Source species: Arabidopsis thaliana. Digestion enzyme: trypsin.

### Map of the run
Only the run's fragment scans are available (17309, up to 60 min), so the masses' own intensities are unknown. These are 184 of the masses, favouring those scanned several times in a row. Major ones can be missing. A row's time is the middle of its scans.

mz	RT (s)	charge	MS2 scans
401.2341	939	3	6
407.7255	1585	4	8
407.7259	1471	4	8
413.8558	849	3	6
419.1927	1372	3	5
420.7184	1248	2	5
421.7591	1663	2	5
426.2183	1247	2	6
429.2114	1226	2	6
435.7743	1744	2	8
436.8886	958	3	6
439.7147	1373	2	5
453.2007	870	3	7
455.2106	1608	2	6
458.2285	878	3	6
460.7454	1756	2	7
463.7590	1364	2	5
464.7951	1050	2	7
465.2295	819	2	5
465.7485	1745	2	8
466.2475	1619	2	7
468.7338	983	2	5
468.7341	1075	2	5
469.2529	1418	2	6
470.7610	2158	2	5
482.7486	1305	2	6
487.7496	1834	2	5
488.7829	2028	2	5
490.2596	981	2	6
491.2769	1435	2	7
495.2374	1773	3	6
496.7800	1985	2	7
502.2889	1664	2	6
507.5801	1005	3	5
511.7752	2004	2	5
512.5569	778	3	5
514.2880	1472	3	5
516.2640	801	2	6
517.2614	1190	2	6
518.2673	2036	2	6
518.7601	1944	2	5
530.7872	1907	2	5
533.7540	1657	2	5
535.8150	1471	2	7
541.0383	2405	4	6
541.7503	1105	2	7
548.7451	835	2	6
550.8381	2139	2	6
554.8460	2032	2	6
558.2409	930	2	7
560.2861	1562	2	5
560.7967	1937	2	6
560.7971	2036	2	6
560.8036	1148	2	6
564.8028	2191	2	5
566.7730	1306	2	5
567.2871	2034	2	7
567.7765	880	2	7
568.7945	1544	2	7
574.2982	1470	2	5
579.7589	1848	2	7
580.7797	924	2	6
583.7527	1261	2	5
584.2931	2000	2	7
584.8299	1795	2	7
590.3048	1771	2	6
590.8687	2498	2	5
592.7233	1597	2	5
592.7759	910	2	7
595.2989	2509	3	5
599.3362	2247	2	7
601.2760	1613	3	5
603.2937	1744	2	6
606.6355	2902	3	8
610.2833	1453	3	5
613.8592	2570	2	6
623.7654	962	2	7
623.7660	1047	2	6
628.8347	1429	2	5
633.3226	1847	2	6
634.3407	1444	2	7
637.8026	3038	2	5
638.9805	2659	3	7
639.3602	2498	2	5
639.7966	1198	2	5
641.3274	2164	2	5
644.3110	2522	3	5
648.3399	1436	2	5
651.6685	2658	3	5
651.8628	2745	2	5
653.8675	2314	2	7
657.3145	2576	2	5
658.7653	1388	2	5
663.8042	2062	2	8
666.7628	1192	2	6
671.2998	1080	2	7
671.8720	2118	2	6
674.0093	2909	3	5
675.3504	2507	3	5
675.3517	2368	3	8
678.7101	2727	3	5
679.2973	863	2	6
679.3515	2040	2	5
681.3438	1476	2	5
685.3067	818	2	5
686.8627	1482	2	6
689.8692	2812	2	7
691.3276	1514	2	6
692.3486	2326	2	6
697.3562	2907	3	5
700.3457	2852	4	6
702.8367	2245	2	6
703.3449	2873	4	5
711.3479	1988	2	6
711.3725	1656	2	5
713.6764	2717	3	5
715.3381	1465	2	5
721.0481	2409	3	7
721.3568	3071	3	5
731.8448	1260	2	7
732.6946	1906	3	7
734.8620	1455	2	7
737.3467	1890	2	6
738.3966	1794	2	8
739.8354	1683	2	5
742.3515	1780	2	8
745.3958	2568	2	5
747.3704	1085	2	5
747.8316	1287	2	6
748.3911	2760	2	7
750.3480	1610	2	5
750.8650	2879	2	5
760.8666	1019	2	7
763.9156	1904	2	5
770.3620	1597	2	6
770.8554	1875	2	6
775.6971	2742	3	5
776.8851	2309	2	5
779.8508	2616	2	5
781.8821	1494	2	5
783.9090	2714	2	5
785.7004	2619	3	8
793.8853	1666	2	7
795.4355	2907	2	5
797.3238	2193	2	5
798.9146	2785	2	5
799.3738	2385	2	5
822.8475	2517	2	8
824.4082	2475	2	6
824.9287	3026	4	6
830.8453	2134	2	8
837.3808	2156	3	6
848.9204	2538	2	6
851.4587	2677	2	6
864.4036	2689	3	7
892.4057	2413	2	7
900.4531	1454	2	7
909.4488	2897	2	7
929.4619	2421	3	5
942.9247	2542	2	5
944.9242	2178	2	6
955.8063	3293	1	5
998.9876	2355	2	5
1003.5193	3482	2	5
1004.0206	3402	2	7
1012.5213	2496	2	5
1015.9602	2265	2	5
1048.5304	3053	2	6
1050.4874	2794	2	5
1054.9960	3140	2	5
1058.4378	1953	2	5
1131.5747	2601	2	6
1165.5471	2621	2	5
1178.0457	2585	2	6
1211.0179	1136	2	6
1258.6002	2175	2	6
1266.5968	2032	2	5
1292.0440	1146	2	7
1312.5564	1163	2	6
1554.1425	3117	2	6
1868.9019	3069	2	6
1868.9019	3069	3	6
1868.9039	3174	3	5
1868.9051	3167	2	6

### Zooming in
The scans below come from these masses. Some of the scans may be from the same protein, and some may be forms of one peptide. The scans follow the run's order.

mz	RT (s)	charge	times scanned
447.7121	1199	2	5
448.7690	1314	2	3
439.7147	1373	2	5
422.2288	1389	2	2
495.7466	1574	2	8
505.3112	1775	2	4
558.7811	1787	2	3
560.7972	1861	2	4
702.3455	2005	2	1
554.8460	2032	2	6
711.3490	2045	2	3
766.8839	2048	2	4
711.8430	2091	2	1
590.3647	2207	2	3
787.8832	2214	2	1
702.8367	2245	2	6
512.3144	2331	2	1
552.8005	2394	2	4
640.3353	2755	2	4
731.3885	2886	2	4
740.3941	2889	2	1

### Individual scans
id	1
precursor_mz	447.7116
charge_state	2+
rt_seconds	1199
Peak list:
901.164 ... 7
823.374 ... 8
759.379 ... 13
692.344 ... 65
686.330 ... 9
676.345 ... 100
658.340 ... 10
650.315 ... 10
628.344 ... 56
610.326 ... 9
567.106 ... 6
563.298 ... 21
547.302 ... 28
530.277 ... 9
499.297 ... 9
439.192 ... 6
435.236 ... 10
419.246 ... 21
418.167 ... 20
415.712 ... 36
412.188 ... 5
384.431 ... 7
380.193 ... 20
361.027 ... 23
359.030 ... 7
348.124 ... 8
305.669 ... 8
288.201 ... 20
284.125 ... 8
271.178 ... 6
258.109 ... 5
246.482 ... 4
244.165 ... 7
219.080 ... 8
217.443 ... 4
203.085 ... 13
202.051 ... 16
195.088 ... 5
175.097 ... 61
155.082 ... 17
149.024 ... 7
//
Ranked matches:
* AM[+15.9949]EQMLR (almost certain)
What each peak is:
* 155.08 = b2-CH4SO+
* 219.08 = b2+
* 271.18 = y2-NH3+
* 284.13 = b3-CH4SO+
* 288.20 = y2+
* 348.12 = b3+
* 380.19 = y6-CH4SO++
* 412.19 = y6++
* 415.71 = precursor-CH4SO++
* 419.25 = y3+
* 439.19 = precursor-NH3++
* 530.28 = y4-NH3+
* 547.30 = y4+
* 658.34 = y5-H2O+
* 676.35 = y5+
* 759.38 = y6-CH4SO+
* 823.37 = y6+

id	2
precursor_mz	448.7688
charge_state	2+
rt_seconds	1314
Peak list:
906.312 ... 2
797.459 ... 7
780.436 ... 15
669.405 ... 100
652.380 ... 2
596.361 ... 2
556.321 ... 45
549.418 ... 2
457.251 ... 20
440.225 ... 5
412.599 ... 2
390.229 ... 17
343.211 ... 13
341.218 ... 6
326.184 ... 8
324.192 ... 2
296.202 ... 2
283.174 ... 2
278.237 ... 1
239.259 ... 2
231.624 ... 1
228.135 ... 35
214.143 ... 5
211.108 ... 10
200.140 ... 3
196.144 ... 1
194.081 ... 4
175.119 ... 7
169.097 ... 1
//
Ranked matches:
* VQIVNPAR (almost certain)
What each peak is:
* 169.10 = int. PA
* 175.12 = y1+
* 200.14 = a2+
* 211.11 = b2-NH3+
* 228.14 = b2+
* 324.19 = b3-NH3+
* 326.18 = y3-NH3+
* 341.22 = b3+
* 343.21 = y3+
* 440.23 = y4-NH3+
* 457.25 = y4+
* 556.32 = y5+
* 652.38 = y6-NH3+
* 669.41 = y6+
* 780.44 = y7-NH3+
* 797.46 = y7+

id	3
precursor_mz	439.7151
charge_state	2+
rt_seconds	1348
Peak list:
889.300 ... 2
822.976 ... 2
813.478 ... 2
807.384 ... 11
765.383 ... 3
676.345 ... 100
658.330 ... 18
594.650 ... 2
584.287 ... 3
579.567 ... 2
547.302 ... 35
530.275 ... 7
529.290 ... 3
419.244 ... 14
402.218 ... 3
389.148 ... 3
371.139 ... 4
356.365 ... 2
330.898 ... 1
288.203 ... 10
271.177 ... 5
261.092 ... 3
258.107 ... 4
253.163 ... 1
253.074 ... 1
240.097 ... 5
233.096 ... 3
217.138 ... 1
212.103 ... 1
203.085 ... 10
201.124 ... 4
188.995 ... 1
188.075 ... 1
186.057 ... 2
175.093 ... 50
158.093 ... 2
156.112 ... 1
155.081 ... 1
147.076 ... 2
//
Compared with scan 1, the neutral mass is about 15.99 Da lighter. Recurring here: that scan's y2+, y3+, y4+ and y5+. Shifted by that mass: that scan's b2+ to 203.09, y6+ to 807.38.
Ranked matches:
* AMEQMLR (almost certain)
What each peak is:
* 158.09 = y1-NH3+
* 175.09 = a2+
* 203.09 = b2+
* 233.10 = int. ME-CO
* 240.10 = int. EQ-H2O
* 258.11 = int. EQ
* 261.09 = int. ME
* 271.18 = y2-NH3+
* 288.20 = y2+
* 371.14 = int. MEQ-H2O
* 389.15 = int. MEQ
* 402.22 = y3-NH3+
* 419.24 = y3+
* 529.29 = y4-H2O+
* 530.28 = y4-NH3+
* 547.30 = y4+
* 658.33 = y5-H2O+
* 676.35 = y5+
* 807.38 = y6+

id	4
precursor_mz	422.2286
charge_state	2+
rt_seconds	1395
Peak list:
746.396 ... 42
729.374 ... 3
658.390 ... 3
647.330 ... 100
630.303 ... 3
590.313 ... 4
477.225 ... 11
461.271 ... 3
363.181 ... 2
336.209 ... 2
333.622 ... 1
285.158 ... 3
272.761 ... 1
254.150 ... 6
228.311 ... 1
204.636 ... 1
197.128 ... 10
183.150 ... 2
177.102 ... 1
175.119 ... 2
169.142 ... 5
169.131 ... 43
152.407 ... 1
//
Ranked matches:
* PVGINMGR (almost certain)
What each peak is:
* 169.13 = a2+
* 175.12 = y1+
* 197.13 = b2+
* 254.15 = b3+
* 285.16 = int. GIN
* 363.18 = y3+
* 477.23 = y4+
* 590.31 = y5+
* 630.30 = y6-NH3+
* 647.33 = y6+
* 729.37 = y7-NH3+
* 746.40 = y7+

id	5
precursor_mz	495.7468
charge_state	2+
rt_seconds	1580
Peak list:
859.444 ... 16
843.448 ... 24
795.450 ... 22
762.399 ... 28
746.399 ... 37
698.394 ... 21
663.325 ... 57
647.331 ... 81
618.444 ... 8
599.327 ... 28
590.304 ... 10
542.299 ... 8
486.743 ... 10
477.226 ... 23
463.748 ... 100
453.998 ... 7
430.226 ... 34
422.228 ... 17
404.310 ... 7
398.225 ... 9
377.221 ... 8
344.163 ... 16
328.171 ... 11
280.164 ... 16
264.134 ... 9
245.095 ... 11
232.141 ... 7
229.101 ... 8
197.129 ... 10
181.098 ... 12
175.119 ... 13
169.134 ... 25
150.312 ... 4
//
Compared with scan 4, this peptide measures about 147.04 Da heavier. Shared peaks include that scan's y1+, y4+, y5+, y6+ and y7+. Shifted by that mass: that scan's b2+ to 344.16 (b3+ here).
Ranked matches:
* M[+15.9949]PVGINMGR (highly likely)
What each peak is:
* 175.12 = y1+
* 181.10 = b2-CH4SO+
* 232.14 = y2+
* 245.10 = b2+
* 280.16 = b3-CH4SO+
* 344.16 = b3+
* 422.23 = y8++
* 463.75 = precursor-CH4SO++
* 477.23 = y4+
* 486.74 = precursor-H2O++
* 590.30 = y5+
* 647.33 = y6+
* 746.40 = y7+
* 843.45 = y8+

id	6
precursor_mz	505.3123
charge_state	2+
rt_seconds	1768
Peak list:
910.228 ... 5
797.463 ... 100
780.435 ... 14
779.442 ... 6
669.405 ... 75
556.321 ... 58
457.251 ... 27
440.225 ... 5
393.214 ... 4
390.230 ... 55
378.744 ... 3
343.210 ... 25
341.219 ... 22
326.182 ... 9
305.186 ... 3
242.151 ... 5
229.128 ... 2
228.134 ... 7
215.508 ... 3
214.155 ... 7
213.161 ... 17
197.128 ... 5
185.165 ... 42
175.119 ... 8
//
Compared with scan 2, the neutral mass is about 113.09 Da heavier. Recurring here: that scan's y1+, y3+, y4+, y5+, y6+ and y7+. Moved by the same mass: scan 2's b2+ to 341.22 (b3+ here).
Ranked matches:
* LVQIVNPAR (almost certain)
What each peak is:
* 175.12 = y1+
* 185.17 = a2+
* 213.16 = b2+
* 214.16 = int. QI-CO
* 228.13 = int. VQ
* 229.13 = y4++
* 242.15 = int. QI
* 326.18 = y3-NH3+
* 341.22 = b3+
* 343.21 = y3+
* 440.23 = y4-NH3+
* 457.25 = y4+
* 556.32 = y5+
* 669.41 = y6+
* 780.44 = y7-NH3+
* 797.46 = y7+

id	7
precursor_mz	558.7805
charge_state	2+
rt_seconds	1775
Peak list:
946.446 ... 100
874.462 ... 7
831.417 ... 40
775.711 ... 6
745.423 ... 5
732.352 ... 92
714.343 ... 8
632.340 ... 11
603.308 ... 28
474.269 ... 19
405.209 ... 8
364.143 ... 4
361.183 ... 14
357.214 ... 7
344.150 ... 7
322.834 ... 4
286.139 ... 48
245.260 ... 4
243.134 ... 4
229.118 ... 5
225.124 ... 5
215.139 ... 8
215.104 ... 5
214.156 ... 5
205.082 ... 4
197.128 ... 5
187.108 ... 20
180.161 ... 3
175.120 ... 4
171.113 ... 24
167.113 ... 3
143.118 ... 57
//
Ranked matches:
* GIDVEEIRGE (almost certain)
What each peak is:
* 143.12 = a2+
* 171.11 = b2+
* 187.11 = int. DV-CO
* 205.08 = y2+
* 215.10 = int. DV
* 215.14 = int. EI-CO
* 225.12 = int. EI-H2O
* 229.12 = int. ID
* 243.13 = int. EI
* 286.14 = b3+
* 361.18 = y3+
* 474.27 = y4+
* 603.31 = y5+
* 714.34 = y6-H2O+
* 732.35 = y6+
* 831.42 = y7+
* 946.45 = y8+

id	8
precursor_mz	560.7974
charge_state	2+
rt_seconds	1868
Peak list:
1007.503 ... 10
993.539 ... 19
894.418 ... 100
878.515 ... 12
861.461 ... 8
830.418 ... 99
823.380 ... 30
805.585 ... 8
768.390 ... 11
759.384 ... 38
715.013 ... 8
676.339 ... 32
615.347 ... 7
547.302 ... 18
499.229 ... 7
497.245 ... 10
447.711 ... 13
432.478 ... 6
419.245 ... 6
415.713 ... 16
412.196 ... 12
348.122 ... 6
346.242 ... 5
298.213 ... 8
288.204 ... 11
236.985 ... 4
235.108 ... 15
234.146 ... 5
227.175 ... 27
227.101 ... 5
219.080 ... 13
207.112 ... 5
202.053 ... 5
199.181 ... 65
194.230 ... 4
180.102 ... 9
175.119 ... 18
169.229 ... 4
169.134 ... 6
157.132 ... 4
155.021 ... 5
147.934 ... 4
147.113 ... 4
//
Against scan 1, this peptide measures about 226.17 Da heavier. Shared peaks include that scan's y2+, y3+, y4+, y5+, y6+ and y6++.
Ranked matches:
* LLAM[+15.9949]EQMLR (almost certain)
What each peak is:
* 175.12 = y1+
* 199.18 = a2+
* 219.08 = int. AM[+15.9949]
* 227.18 = b2+
* 288.20 = y2+
* 298.21 = b3+
* 348.12 = int. AM[+15.9949]E
* 412.20 = y6++
* 415.71 = y7-CH4SO++
* 419.25 = y3+
* 447.71 = y7++
* 547.30 = y4+
* 676.34 = y5+
* 759.38 = y6-CH4SO+
* 823.38 = y6+
* 830.42 = y7-CH4SO+
* 894.42 = y7+
* 1007.50 = y8+

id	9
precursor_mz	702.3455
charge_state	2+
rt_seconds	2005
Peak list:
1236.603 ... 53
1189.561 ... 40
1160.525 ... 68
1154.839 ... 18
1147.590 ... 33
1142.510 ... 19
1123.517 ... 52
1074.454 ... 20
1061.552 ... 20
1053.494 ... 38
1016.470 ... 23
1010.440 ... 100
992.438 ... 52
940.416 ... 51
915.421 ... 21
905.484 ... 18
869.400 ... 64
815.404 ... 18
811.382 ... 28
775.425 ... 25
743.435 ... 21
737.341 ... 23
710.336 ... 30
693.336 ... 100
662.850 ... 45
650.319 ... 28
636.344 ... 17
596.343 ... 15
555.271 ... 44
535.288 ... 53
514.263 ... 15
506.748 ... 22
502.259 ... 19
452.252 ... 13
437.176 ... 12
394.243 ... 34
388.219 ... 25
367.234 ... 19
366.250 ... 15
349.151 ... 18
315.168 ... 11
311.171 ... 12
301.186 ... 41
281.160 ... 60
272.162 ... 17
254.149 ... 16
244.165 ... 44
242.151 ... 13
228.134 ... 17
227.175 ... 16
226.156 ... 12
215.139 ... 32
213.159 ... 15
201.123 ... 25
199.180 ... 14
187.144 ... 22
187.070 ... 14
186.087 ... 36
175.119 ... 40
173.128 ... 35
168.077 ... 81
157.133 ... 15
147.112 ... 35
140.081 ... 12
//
Ranked matches: no reliable match

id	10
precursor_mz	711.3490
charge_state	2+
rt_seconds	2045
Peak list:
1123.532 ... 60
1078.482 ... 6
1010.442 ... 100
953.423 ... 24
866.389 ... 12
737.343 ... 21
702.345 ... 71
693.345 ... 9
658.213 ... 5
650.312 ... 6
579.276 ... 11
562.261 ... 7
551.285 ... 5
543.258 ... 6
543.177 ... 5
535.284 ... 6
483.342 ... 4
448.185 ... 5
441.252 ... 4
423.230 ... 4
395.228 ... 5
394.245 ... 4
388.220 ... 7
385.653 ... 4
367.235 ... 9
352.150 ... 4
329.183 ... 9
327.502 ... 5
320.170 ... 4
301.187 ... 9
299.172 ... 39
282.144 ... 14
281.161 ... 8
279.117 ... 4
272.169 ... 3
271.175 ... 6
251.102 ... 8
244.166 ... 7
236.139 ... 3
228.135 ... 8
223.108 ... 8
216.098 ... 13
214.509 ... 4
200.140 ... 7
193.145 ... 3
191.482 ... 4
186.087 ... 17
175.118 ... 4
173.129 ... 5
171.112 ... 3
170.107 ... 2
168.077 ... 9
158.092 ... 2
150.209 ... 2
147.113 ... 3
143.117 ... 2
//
Ranked matches:
* QGLLGSESDFSGPK (almost certain)
What each peak is:
* 143.12 = int. GL-CO
* 147.11 = y1+
* 158.09 = a2+
* 168.08 = b2-H2O+
* 171.11 = int. GL
* 186.09 = b2+
* 244.17 = y2+
* 271.18 = a3+
* 281.16 = b3-H2O+
* 282.14 = b3-NH3+
* 299.17 = b3+
* 301.19 = y3+
* 388.22 = y4+
* 394.25 = b4-H2O+
* 395.23 = b4-NH3+
* 535.28 = y5+
* 562.26 = y11++
* 650.31 = y6+
* 702.35 = precursor-H2O++
* 737.34 = y7+
* 866.39 = y8+
* 953.42 = y9+
* 1010.44 = y10+
* 1123.53 = y11+

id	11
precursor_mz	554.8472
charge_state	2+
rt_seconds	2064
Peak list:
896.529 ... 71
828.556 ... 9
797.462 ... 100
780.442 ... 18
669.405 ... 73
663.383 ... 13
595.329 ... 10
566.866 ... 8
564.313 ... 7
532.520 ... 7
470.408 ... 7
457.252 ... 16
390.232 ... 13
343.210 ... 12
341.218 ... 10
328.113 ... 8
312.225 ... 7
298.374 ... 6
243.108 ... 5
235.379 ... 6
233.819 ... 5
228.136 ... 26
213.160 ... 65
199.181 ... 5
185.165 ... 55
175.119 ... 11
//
Relative to scan 6, this peptide measures about 99.07 Da heavier. Recurring here: that scan's y1+, y3+, y4+, y6+ and y7+. Moved by the same mass: that scan's b2+ to 312.23 (b3+ here).
Ranked matches:
* VLVQIVNPAR (almost certain)
What each peak is:
* 175.12 = y1+
* 185.17 = a2+
* 213.16 = b2+
* 228.14 = int. VQ
* 312.23 = b3+
* 341.22 = int. LVQ
* 343.21 = y3+
* 457.25 = y4+
* 669.41 = y6+
* 780.44 = y7-NH3+
* 797.46 = y7+
* 896.53 = y8+

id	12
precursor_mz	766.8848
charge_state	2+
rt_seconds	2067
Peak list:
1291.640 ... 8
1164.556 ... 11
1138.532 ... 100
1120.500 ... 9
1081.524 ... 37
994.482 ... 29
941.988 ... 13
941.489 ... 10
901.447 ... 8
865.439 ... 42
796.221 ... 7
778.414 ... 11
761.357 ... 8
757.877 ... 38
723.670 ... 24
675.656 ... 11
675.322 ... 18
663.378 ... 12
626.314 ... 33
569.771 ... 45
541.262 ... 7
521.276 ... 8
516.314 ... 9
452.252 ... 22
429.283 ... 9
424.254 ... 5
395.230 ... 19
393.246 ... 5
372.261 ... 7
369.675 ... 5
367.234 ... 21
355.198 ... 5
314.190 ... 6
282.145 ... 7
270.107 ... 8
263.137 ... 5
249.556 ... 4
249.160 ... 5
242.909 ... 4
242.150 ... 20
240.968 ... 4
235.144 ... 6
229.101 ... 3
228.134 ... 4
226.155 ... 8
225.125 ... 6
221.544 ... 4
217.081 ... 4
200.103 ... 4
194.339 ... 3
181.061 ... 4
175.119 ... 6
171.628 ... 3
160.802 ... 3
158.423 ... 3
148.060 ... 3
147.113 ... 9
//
Ranked matches:
* [-17.0265]-QGLLGSESDFSGPKK (almost certain)
What each peak is:
* 147.11 = y1+
* 217.08 = int. SE
* 226.16 = int. PK
* 282.15 = b3+
* 367.23 = a4+
* 372.26 = y3+
* 395.23 = b4+
* 424.25 = a5+
* 429.28 = y4+
* 452.25 = b5+
* 516.31 = y5+
* 521.28 = b6-H2O+
* 541.26 = y10++
* 569.77 = y11++
* 626.31 = y12++
* 663.38 = y6+
* 757.88 = precursor-H2O++
* 778.41 = y7+
* 865.44 = y8+
* 994.48 = y9+
* 1081.52 = y10+
* 1138.53 = y11+

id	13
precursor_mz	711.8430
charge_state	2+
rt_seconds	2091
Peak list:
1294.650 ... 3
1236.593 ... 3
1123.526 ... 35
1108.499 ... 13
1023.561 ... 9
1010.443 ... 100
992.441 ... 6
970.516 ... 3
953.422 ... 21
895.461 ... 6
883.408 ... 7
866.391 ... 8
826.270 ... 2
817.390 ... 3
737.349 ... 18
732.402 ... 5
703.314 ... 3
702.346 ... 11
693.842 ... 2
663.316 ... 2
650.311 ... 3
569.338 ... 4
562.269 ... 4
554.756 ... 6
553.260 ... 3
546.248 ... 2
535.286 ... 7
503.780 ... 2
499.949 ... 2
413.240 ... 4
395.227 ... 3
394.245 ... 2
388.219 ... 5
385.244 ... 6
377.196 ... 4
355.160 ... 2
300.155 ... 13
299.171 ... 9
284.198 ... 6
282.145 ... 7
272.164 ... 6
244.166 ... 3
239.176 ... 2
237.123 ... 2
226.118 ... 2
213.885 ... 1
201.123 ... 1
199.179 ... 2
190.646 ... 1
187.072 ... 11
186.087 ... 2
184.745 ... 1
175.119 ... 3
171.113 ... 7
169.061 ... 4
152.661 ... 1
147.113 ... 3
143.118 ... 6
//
Relative to scan 10, the neutral mass is about 0.99 Da heavier. The peaks in common include scan 10's y5+, y6+, y7+, y8+, y9+, y10+, y11+ and y11++. Shifted by that mass: scan 10's b2+ to 187.07, b3+ to 300.16.
Ranked matches:
* Q[+0.9840]GLLGSESDFSGPK (almost certain)
What each peak is:
* 143.12 = int. GL-CO
* 147.11 = y1+
* 169.06 = b2-H2O+
* 171.11 = int. GL
* 187.07 = b2+
* 244.17 = y2+
* 272.16 = a3+
* 282.15 = b3-H2O+
* 284.20 = int. GLL
* 300.16 = b3+
* 385.24 = a4+
* 388.22 = y4+
* 395.23 = b4-H2O+
* 413.24 = b4+
* 535.29 = y5+
* 553.26 = y11-H2O++
* 562.27 = y11++
* 650.31 = y6+
* 737.35 = y7+
* 866.39 = y8+
* 953.42 = y9+
* 992.44 = y10-H2O+
* 1010.44 = y10+
* 1123.53 = y11+

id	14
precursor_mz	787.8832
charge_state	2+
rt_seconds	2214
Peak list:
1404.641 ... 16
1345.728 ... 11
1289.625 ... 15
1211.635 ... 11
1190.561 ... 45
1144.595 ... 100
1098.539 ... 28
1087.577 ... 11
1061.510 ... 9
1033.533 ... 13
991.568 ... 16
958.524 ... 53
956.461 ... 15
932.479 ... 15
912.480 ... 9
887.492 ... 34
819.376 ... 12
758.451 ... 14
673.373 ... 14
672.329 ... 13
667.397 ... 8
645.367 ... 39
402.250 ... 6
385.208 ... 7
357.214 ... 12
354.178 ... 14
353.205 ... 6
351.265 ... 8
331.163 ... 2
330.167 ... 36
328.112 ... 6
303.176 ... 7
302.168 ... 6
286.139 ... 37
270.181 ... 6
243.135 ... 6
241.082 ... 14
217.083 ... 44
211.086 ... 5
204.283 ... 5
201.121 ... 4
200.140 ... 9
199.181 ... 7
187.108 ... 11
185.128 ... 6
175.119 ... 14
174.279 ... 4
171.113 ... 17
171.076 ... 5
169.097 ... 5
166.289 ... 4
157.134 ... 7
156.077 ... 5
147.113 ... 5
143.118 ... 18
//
Relative to scan 7, the neutral mass is about 458.21 Da heavier. Shared peaks include scan 7's b2+ and b3+. Moved by the same mass: scan 7's y3+ to 819.38 (y7+ here), y4+ to 932.48 (y8+ here), y5+ to 1061.51 (y9+ here), y6+ to 1190.56 (y10+ here), y7+ to 1289.63 (y11+ here).
Ranked matches:
* GIDVEEIRGEIEES (almost certain)
What each peak is:
* 143.12 = a2+
* 171.11 = b2+
* 217.08 = y2-H2O+
* 286.14 = b3+
* 357.21 = a4+
* 385.21 = b4+
* 819.38 = y7+
* 912.48 = b8+
* 932.48 = y8+
* 1061.51 = y9+
* 1098.54 = b10+
* 1190.56 = y10+
* 1211.64 = b11+
* 1289.63 = y11+
* 1404.64 = y12+

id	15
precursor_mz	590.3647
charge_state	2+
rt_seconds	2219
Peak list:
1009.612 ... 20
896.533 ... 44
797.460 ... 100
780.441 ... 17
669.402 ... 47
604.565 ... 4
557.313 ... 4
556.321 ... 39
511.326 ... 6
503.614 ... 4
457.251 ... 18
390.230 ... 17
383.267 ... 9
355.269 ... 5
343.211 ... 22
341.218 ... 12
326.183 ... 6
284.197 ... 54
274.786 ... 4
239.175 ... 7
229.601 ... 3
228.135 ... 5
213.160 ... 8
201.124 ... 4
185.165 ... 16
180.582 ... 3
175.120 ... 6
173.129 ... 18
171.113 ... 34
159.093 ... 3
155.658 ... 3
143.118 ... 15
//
Compared with scan 11, this peptide measures about 71.03 Da heavier. Shared peaks include scan 11's y1+, y3+, y4+, y6+, y7+ and y8+. Moved by the same mass: scan 11's b2+ to 284.20 (b3+ here), b3+ to 383.27 (b4+ here).
Ranked matches:
* AVLVQIVNPAR (almost certain)
What each peak is:
* 143.12 = a2+
* 171.11 = b2+
* 175.12 = y1+
* 185.17 = int. VL-CO
* 213.16 = int. VL
* 228.14 = int. VQ
* 284.20 = b3+
* 326.18 = y3-NH3+
* 341.22 = int. LVQ
* 343.21 = y3+
* 355.27 = a4+
* 383.27 = b4+
* 457.25 = y4+
* 511.33 = b5+
* 556.32 = y5+
* 669.40 = y6+
* 780.44 = y7-NH3+
* 797.46 = y7+
* 896.53 = y8+
* 1009.61 = y9+

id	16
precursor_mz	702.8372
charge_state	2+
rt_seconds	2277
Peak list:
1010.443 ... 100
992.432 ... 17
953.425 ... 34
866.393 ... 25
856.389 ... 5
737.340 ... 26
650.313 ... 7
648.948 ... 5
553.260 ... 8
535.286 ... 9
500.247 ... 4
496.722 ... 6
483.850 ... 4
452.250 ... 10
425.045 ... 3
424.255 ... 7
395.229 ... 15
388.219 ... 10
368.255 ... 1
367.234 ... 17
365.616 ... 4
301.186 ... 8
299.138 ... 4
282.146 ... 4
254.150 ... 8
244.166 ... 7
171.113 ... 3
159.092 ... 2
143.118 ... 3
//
Against scan 10, the neutral mass is about 17.02 Da lighter. Shared peaks include scan 10's y3+, y4+, y5+, y6+, y7+, y8+, y9+ and y10+. Moved by the same mass: that scan's b3+ to 282.15.
Ranked matches:
* [-17.0265]-QGLLGSESDFSGPK (almost certain)
What each peak is:
* 143.12 = int. GL-CO
* 171.11 = int. GL
* 244.17 = y2+
* 254.15 = a3+
* 282.15 = b3+
* 301.19 = y3+
* 367.23 = a4+
* 388.22 = y4+
* 395.23 = b4+
* 424.26 = a5+
* 452.25 = b5+
* 496.72 = y10-H2O++
* 535.29 = y5+
* 553.26 = y11-H2O++
* 650.31 = y6+
* 737.34 = y7+
* 866.39 = y8+
* 953.43 = y9+
* 992.43 = y10-H2O+
* 1010.44 = y10+

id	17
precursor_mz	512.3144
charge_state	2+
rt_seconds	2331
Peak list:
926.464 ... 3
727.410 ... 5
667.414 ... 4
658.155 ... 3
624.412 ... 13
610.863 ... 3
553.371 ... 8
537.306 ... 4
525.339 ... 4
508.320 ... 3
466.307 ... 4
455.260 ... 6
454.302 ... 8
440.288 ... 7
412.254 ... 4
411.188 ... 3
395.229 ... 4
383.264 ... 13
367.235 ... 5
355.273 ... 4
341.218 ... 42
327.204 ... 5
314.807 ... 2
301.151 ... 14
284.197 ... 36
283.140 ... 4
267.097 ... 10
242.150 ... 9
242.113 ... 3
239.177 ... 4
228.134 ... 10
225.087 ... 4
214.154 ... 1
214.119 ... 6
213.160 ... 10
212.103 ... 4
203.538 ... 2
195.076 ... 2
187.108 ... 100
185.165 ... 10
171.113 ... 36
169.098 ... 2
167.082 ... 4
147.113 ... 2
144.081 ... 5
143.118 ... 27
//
Against scan 15, the neutral mass is about 156.10 Da lighter. The peaks in common include scan 15's b2+, b3+ and b4+. Moved by the same mass: that scan's y3+ to 187.11 (y2+ here), y4+ to 301.15 (y3+ here).
Ranked matches:
* AVLVQIVNPA (almost certain)
What each peak is:
* 143.12 = a2+
* 169.10 = y2-H2O+
* 171.11 = b2+
* 185.17 = int. VL-CO
* 187.11 = y2+
* 212.10 = int. NP
* 213.16 = int. VL
* 214.12 = int. VN
* 214.15 = int. QI-CO
* 228.13 = int. VQ
* 242.15 = int. QI
* 283.14 = y3-H2O+
* 284.20 = b3+
* 301.15 = y3+
* 327.20 = int. IVN
* 341.22 = int. LVQ
* 355.27 = a4+
* 383.26 = b4+
* 440.29 = int. VLVQ
* 454.30 = int. LVQI
* 455.26 = int. QIVN
* 624.41 = b6+

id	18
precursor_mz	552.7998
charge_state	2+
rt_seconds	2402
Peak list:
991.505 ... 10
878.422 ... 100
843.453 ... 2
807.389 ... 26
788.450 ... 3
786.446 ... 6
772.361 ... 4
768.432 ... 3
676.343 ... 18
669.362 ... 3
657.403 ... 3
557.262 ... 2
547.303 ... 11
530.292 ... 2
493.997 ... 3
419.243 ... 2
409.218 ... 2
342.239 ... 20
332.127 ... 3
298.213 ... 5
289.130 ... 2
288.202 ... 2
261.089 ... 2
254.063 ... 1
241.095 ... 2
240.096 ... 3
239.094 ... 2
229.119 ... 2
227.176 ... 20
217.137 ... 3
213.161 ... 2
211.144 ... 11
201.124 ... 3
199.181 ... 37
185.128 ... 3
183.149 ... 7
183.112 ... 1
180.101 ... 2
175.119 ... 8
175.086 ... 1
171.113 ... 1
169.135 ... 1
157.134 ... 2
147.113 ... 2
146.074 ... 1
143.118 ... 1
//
Compared with scan 8, this peptide measures about 16.00 Da lighter. Shared peaks include scan 8's b2+, b3+, y1+, y2+, y3+, y4+ and y5+. Shifted by that mass: scan 8's y6+ to 807.39, y7+ to 878.42, y8+ to 991.51.
Ranked matches:
* LLAMEQMLR (almost certain)
What each peak is:
* 157.13 = int. LA-CO
* 175.12 = y1+
* 185.13 = int. LA
* 199.18 = a2+
* 227.18 = b2+
* 261.09 = int. ME
* 288.20 = y2+
* 298.21 = b3+
* 332.13 = int. AME
* 419.24 = y3+
* 547.30 = y4+
* 676.34 = y5+
* 807.39 = y6+
* 878.42 = y7+
* 991.51 = y8+

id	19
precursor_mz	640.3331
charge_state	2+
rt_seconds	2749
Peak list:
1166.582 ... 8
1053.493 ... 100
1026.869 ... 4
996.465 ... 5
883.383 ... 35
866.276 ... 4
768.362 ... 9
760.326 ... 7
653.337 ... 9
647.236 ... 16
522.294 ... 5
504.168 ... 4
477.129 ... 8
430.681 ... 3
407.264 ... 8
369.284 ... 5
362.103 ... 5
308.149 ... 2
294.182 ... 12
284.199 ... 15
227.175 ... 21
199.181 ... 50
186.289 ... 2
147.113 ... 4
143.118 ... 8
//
Ranked matches:
* LLGIDDMDIFK (almost certain)
What each peak is:
* 147.11 = y1+
* 199.18 = a2+
* 227.18 = b2+
* 284.20 = b3+
* 294.18 = y2+
* 362.10 = int. DDM
* 407.26 = y3+
* 477.13 = int. DDMD
* 522.29 = y4+
* 653.34 = y5+
* 768.36 = y6+
* 883.38 = y7+
* 996.47 = y8+
* 1053.49 = y9+
* 1166.58 = y10+

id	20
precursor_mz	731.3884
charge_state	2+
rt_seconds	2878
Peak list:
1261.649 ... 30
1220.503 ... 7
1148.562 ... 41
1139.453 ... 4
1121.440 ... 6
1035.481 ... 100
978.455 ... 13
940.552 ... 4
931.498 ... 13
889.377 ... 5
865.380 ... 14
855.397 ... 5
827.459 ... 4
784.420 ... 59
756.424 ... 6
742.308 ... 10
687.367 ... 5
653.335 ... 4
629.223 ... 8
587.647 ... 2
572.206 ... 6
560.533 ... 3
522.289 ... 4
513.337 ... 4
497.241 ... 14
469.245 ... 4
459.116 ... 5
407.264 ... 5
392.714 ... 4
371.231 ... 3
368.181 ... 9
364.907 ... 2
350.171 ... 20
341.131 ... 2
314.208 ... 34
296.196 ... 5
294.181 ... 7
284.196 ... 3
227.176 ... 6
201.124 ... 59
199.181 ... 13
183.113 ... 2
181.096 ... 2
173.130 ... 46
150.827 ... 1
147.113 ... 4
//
Ranked matches:
* TVLLGID[-18.0106]DMDIFK (about even)
* TVLLGIDD[-18.0106]MDIFK (about even)
What each peak is for the first candidate:
* 147.11 = y1+
* 173.13 = a2+
* 183.11 = b2-H2O+
* 199.18 = int. LL-CO
* 201.12 = b2+
* 227.18 = int. LL
* 284.20 = int. LLG
* 294.18 = y2+
* 296.20 = b3-H2O+
* 314.21 = b3+
* 407.26 = y3+
* 459.12 = int. D[-18.0106]DMD
* 522.29 = y4+
* 653.34 = y5+
* 865.38 = y7+
* 978.46 = y8+
* 1035.48 = y9+
* 1148.56 = y10+
* 1261.65 = y11+

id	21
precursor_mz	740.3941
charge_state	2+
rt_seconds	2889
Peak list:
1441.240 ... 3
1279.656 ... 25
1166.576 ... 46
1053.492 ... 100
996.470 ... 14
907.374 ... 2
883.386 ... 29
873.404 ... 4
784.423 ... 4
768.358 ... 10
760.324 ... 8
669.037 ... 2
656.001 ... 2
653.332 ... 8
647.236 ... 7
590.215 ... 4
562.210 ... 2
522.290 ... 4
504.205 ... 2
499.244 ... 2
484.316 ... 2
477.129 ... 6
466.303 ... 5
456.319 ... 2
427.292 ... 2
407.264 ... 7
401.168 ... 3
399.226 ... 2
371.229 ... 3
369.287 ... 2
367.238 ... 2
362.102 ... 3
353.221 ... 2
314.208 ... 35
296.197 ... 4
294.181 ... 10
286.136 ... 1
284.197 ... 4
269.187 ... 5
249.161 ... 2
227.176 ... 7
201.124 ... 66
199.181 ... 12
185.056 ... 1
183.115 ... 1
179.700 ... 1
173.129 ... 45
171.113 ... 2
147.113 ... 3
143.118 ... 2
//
Compared with scan 19, this peptide measures about 200.12 Da heavier. The peaks in common include scan 19's y3+, y4+, y5+, y6+, y7+, y8+, y9+ and y10+. Shifted by that mass: scan 19's b2+ to 427.29 (b4+ here), b3+ to 484.32 (b5+ here).
Ranked matches:
* TVLLGIDDMDIFK (almost certain)
What each peak is:
* 143.12 = int. LG-CO
* 147.11 = y1+
* 171.11 = int. LG
* 173.13 = a2+
* 183.12 = b2-H2O+
* 199.18 = int. LL-CO
* 201.12 = b2+
* 227.18 = int. LL
* 284.20 = int. LLG
* 294.18 = y2+
* 296.20 = b3-H2O+
* 314.21 = b3+
* 362.10 = int. DDM
* 399.23 = int. LGID
* 401.17 = int. GIDD
* 407.26 = y3+
* 427.29 = b4+
* 456.32 = a5+
* 466.30 = b5-H2O+
* 477.13 = int. DDMD
* 484.32 = b5+
* 522.29 = y4+
* 653.33 = y5+
* 768.36 = y6+
* 883.39 = y7+
* 996.47 = y8+
* 1053.49 = y9+
* 1166.58 = y10+
* 1279.66 = y11+

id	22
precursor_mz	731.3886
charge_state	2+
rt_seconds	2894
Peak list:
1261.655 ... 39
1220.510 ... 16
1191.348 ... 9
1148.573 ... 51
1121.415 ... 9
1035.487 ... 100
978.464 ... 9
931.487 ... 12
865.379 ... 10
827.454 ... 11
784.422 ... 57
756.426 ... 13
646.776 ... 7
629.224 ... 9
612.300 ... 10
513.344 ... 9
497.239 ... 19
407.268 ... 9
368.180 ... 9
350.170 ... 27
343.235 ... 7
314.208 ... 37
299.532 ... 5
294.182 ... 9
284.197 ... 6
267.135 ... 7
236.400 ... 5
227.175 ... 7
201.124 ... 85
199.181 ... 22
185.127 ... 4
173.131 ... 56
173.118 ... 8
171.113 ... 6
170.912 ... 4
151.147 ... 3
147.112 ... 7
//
Ranked matches:
* TVLLGIDDMD[-18.0106]IFK (about even)
* TVLLGID[-18.0106]DMDIFK (less likely)
* TVLLGIDD[-18.0106]MDIFK (less likely)
What each peak is for the first candidate:
* 147.11 = y1+
* 171.11 = int. LG
* 173.13 = a2+
* 199.18 = int. LL-CO
* 201.12 = b2+
* 227.18 = int. LL
* 284.20 = int. LLG
* 294.18 = y2+
* 314.21 = b3+
* 407.27 = y3+
* 827.45 = b8+
* 865.38 = y7+
* 978.46 = y8+
* 1035.49 = y9+
* 1148.57 = y10+
* 1261.66 = y11+

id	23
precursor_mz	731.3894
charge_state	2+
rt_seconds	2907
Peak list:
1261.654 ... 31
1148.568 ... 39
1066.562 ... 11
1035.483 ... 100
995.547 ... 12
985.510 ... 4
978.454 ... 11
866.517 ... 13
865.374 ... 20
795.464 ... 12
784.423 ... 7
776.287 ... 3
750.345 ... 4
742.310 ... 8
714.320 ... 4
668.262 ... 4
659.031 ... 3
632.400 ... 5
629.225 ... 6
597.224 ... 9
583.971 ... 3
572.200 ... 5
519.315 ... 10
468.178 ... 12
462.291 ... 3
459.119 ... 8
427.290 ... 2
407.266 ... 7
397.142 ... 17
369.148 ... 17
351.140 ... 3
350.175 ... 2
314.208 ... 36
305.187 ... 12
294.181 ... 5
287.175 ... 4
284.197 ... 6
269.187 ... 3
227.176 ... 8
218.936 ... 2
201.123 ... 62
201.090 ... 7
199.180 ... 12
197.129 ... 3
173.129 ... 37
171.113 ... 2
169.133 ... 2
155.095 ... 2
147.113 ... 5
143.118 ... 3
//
Ranked matches:
* TVLLGIDD[-18.0106]MDIFK (about even)
* TVLLGIDDMD[-18.0106]IFK (about even)
What each peak is for the first candidate:
* 143.12 = int. LG-CO
* 147.11 = y1+
* 171.11 = int. LG
* 173.13 = a2+
* 199.18 = int. LL-CO
* 201.12 = b2+
* 227.18 = int. LL
* 284.20 = int. LLG
* 294.18 = y2+
* 314.21 = b3+
* 407.27 = y3+
* 427.29 = b4+
* 459.12 = int. DD[-18.0106]MD
* 750.35 = y6+
* 865.37 = y7+
* 978.45 = y8+
* 1035.48 = y9+
* 1148.57 = y10+
* 1261.65 = y11+

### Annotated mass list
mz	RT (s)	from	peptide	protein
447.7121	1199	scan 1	AM[+15.9949]EQMLR	TPS7
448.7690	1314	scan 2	VQIVNPAR	TPS7 (or a close relative)
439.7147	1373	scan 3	AMEQMLR	TPS7
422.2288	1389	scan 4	PVGINMGR	TPS7
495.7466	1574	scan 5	M[+15.9949]PVGINMGR	TPS7
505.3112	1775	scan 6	LVQIVNPAR	TPS7 (or a close relative)
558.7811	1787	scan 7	GIDVEEIRGE	TPS7
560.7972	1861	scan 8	LLAM[+15.9949]EQMLR	TPS7
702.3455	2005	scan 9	not assigned	-
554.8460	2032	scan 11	VLVQIVNPAR	TPS7 (or a close relative)
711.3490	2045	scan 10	QGLLGSESDFSGPK	TPS7
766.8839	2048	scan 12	[-17.0265]-QGLLGSESDFSGPKK	TPS7
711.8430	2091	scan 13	Q[+0.9840]GLLGSESDFSGPK	TPS7
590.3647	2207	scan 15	AVLVQIVNPAR	TPS7
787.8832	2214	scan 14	GIDVEEIRGEIEES	TPS7
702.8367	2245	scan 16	[-17.0265]-QGLLGSESDFSGPK	TPS7
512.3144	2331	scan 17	AVLVQIVNPA	TPS7
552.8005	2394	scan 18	LLAMEQMLR	TPS7
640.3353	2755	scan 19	LLGIDDMDIFK	TPS7
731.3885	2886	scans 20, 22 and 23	TVLLGIDDMD[-18.0106]IFK (site uncertain)	TPS7
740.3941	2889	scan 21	TVLLGIDDMDIFK	TPS7

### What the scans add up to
- Scans 1, 2, 3, 4, 5, 6, 7, 8, 10, 11, 12, 13, 14, 15, 16, 17, 18, 19, 20, 21, 22 and 23: 15 peptides of Probable alpha,alpha-trehalose-phosphate synthase [UDP-forming] 7 (TPS7, Q9LMI0). These scans cover residues 300-308, 333-345, 351-359, 368-378, 381-394 and 453-467 of its 851 residues. 3 of the peptides could also come from a close relative.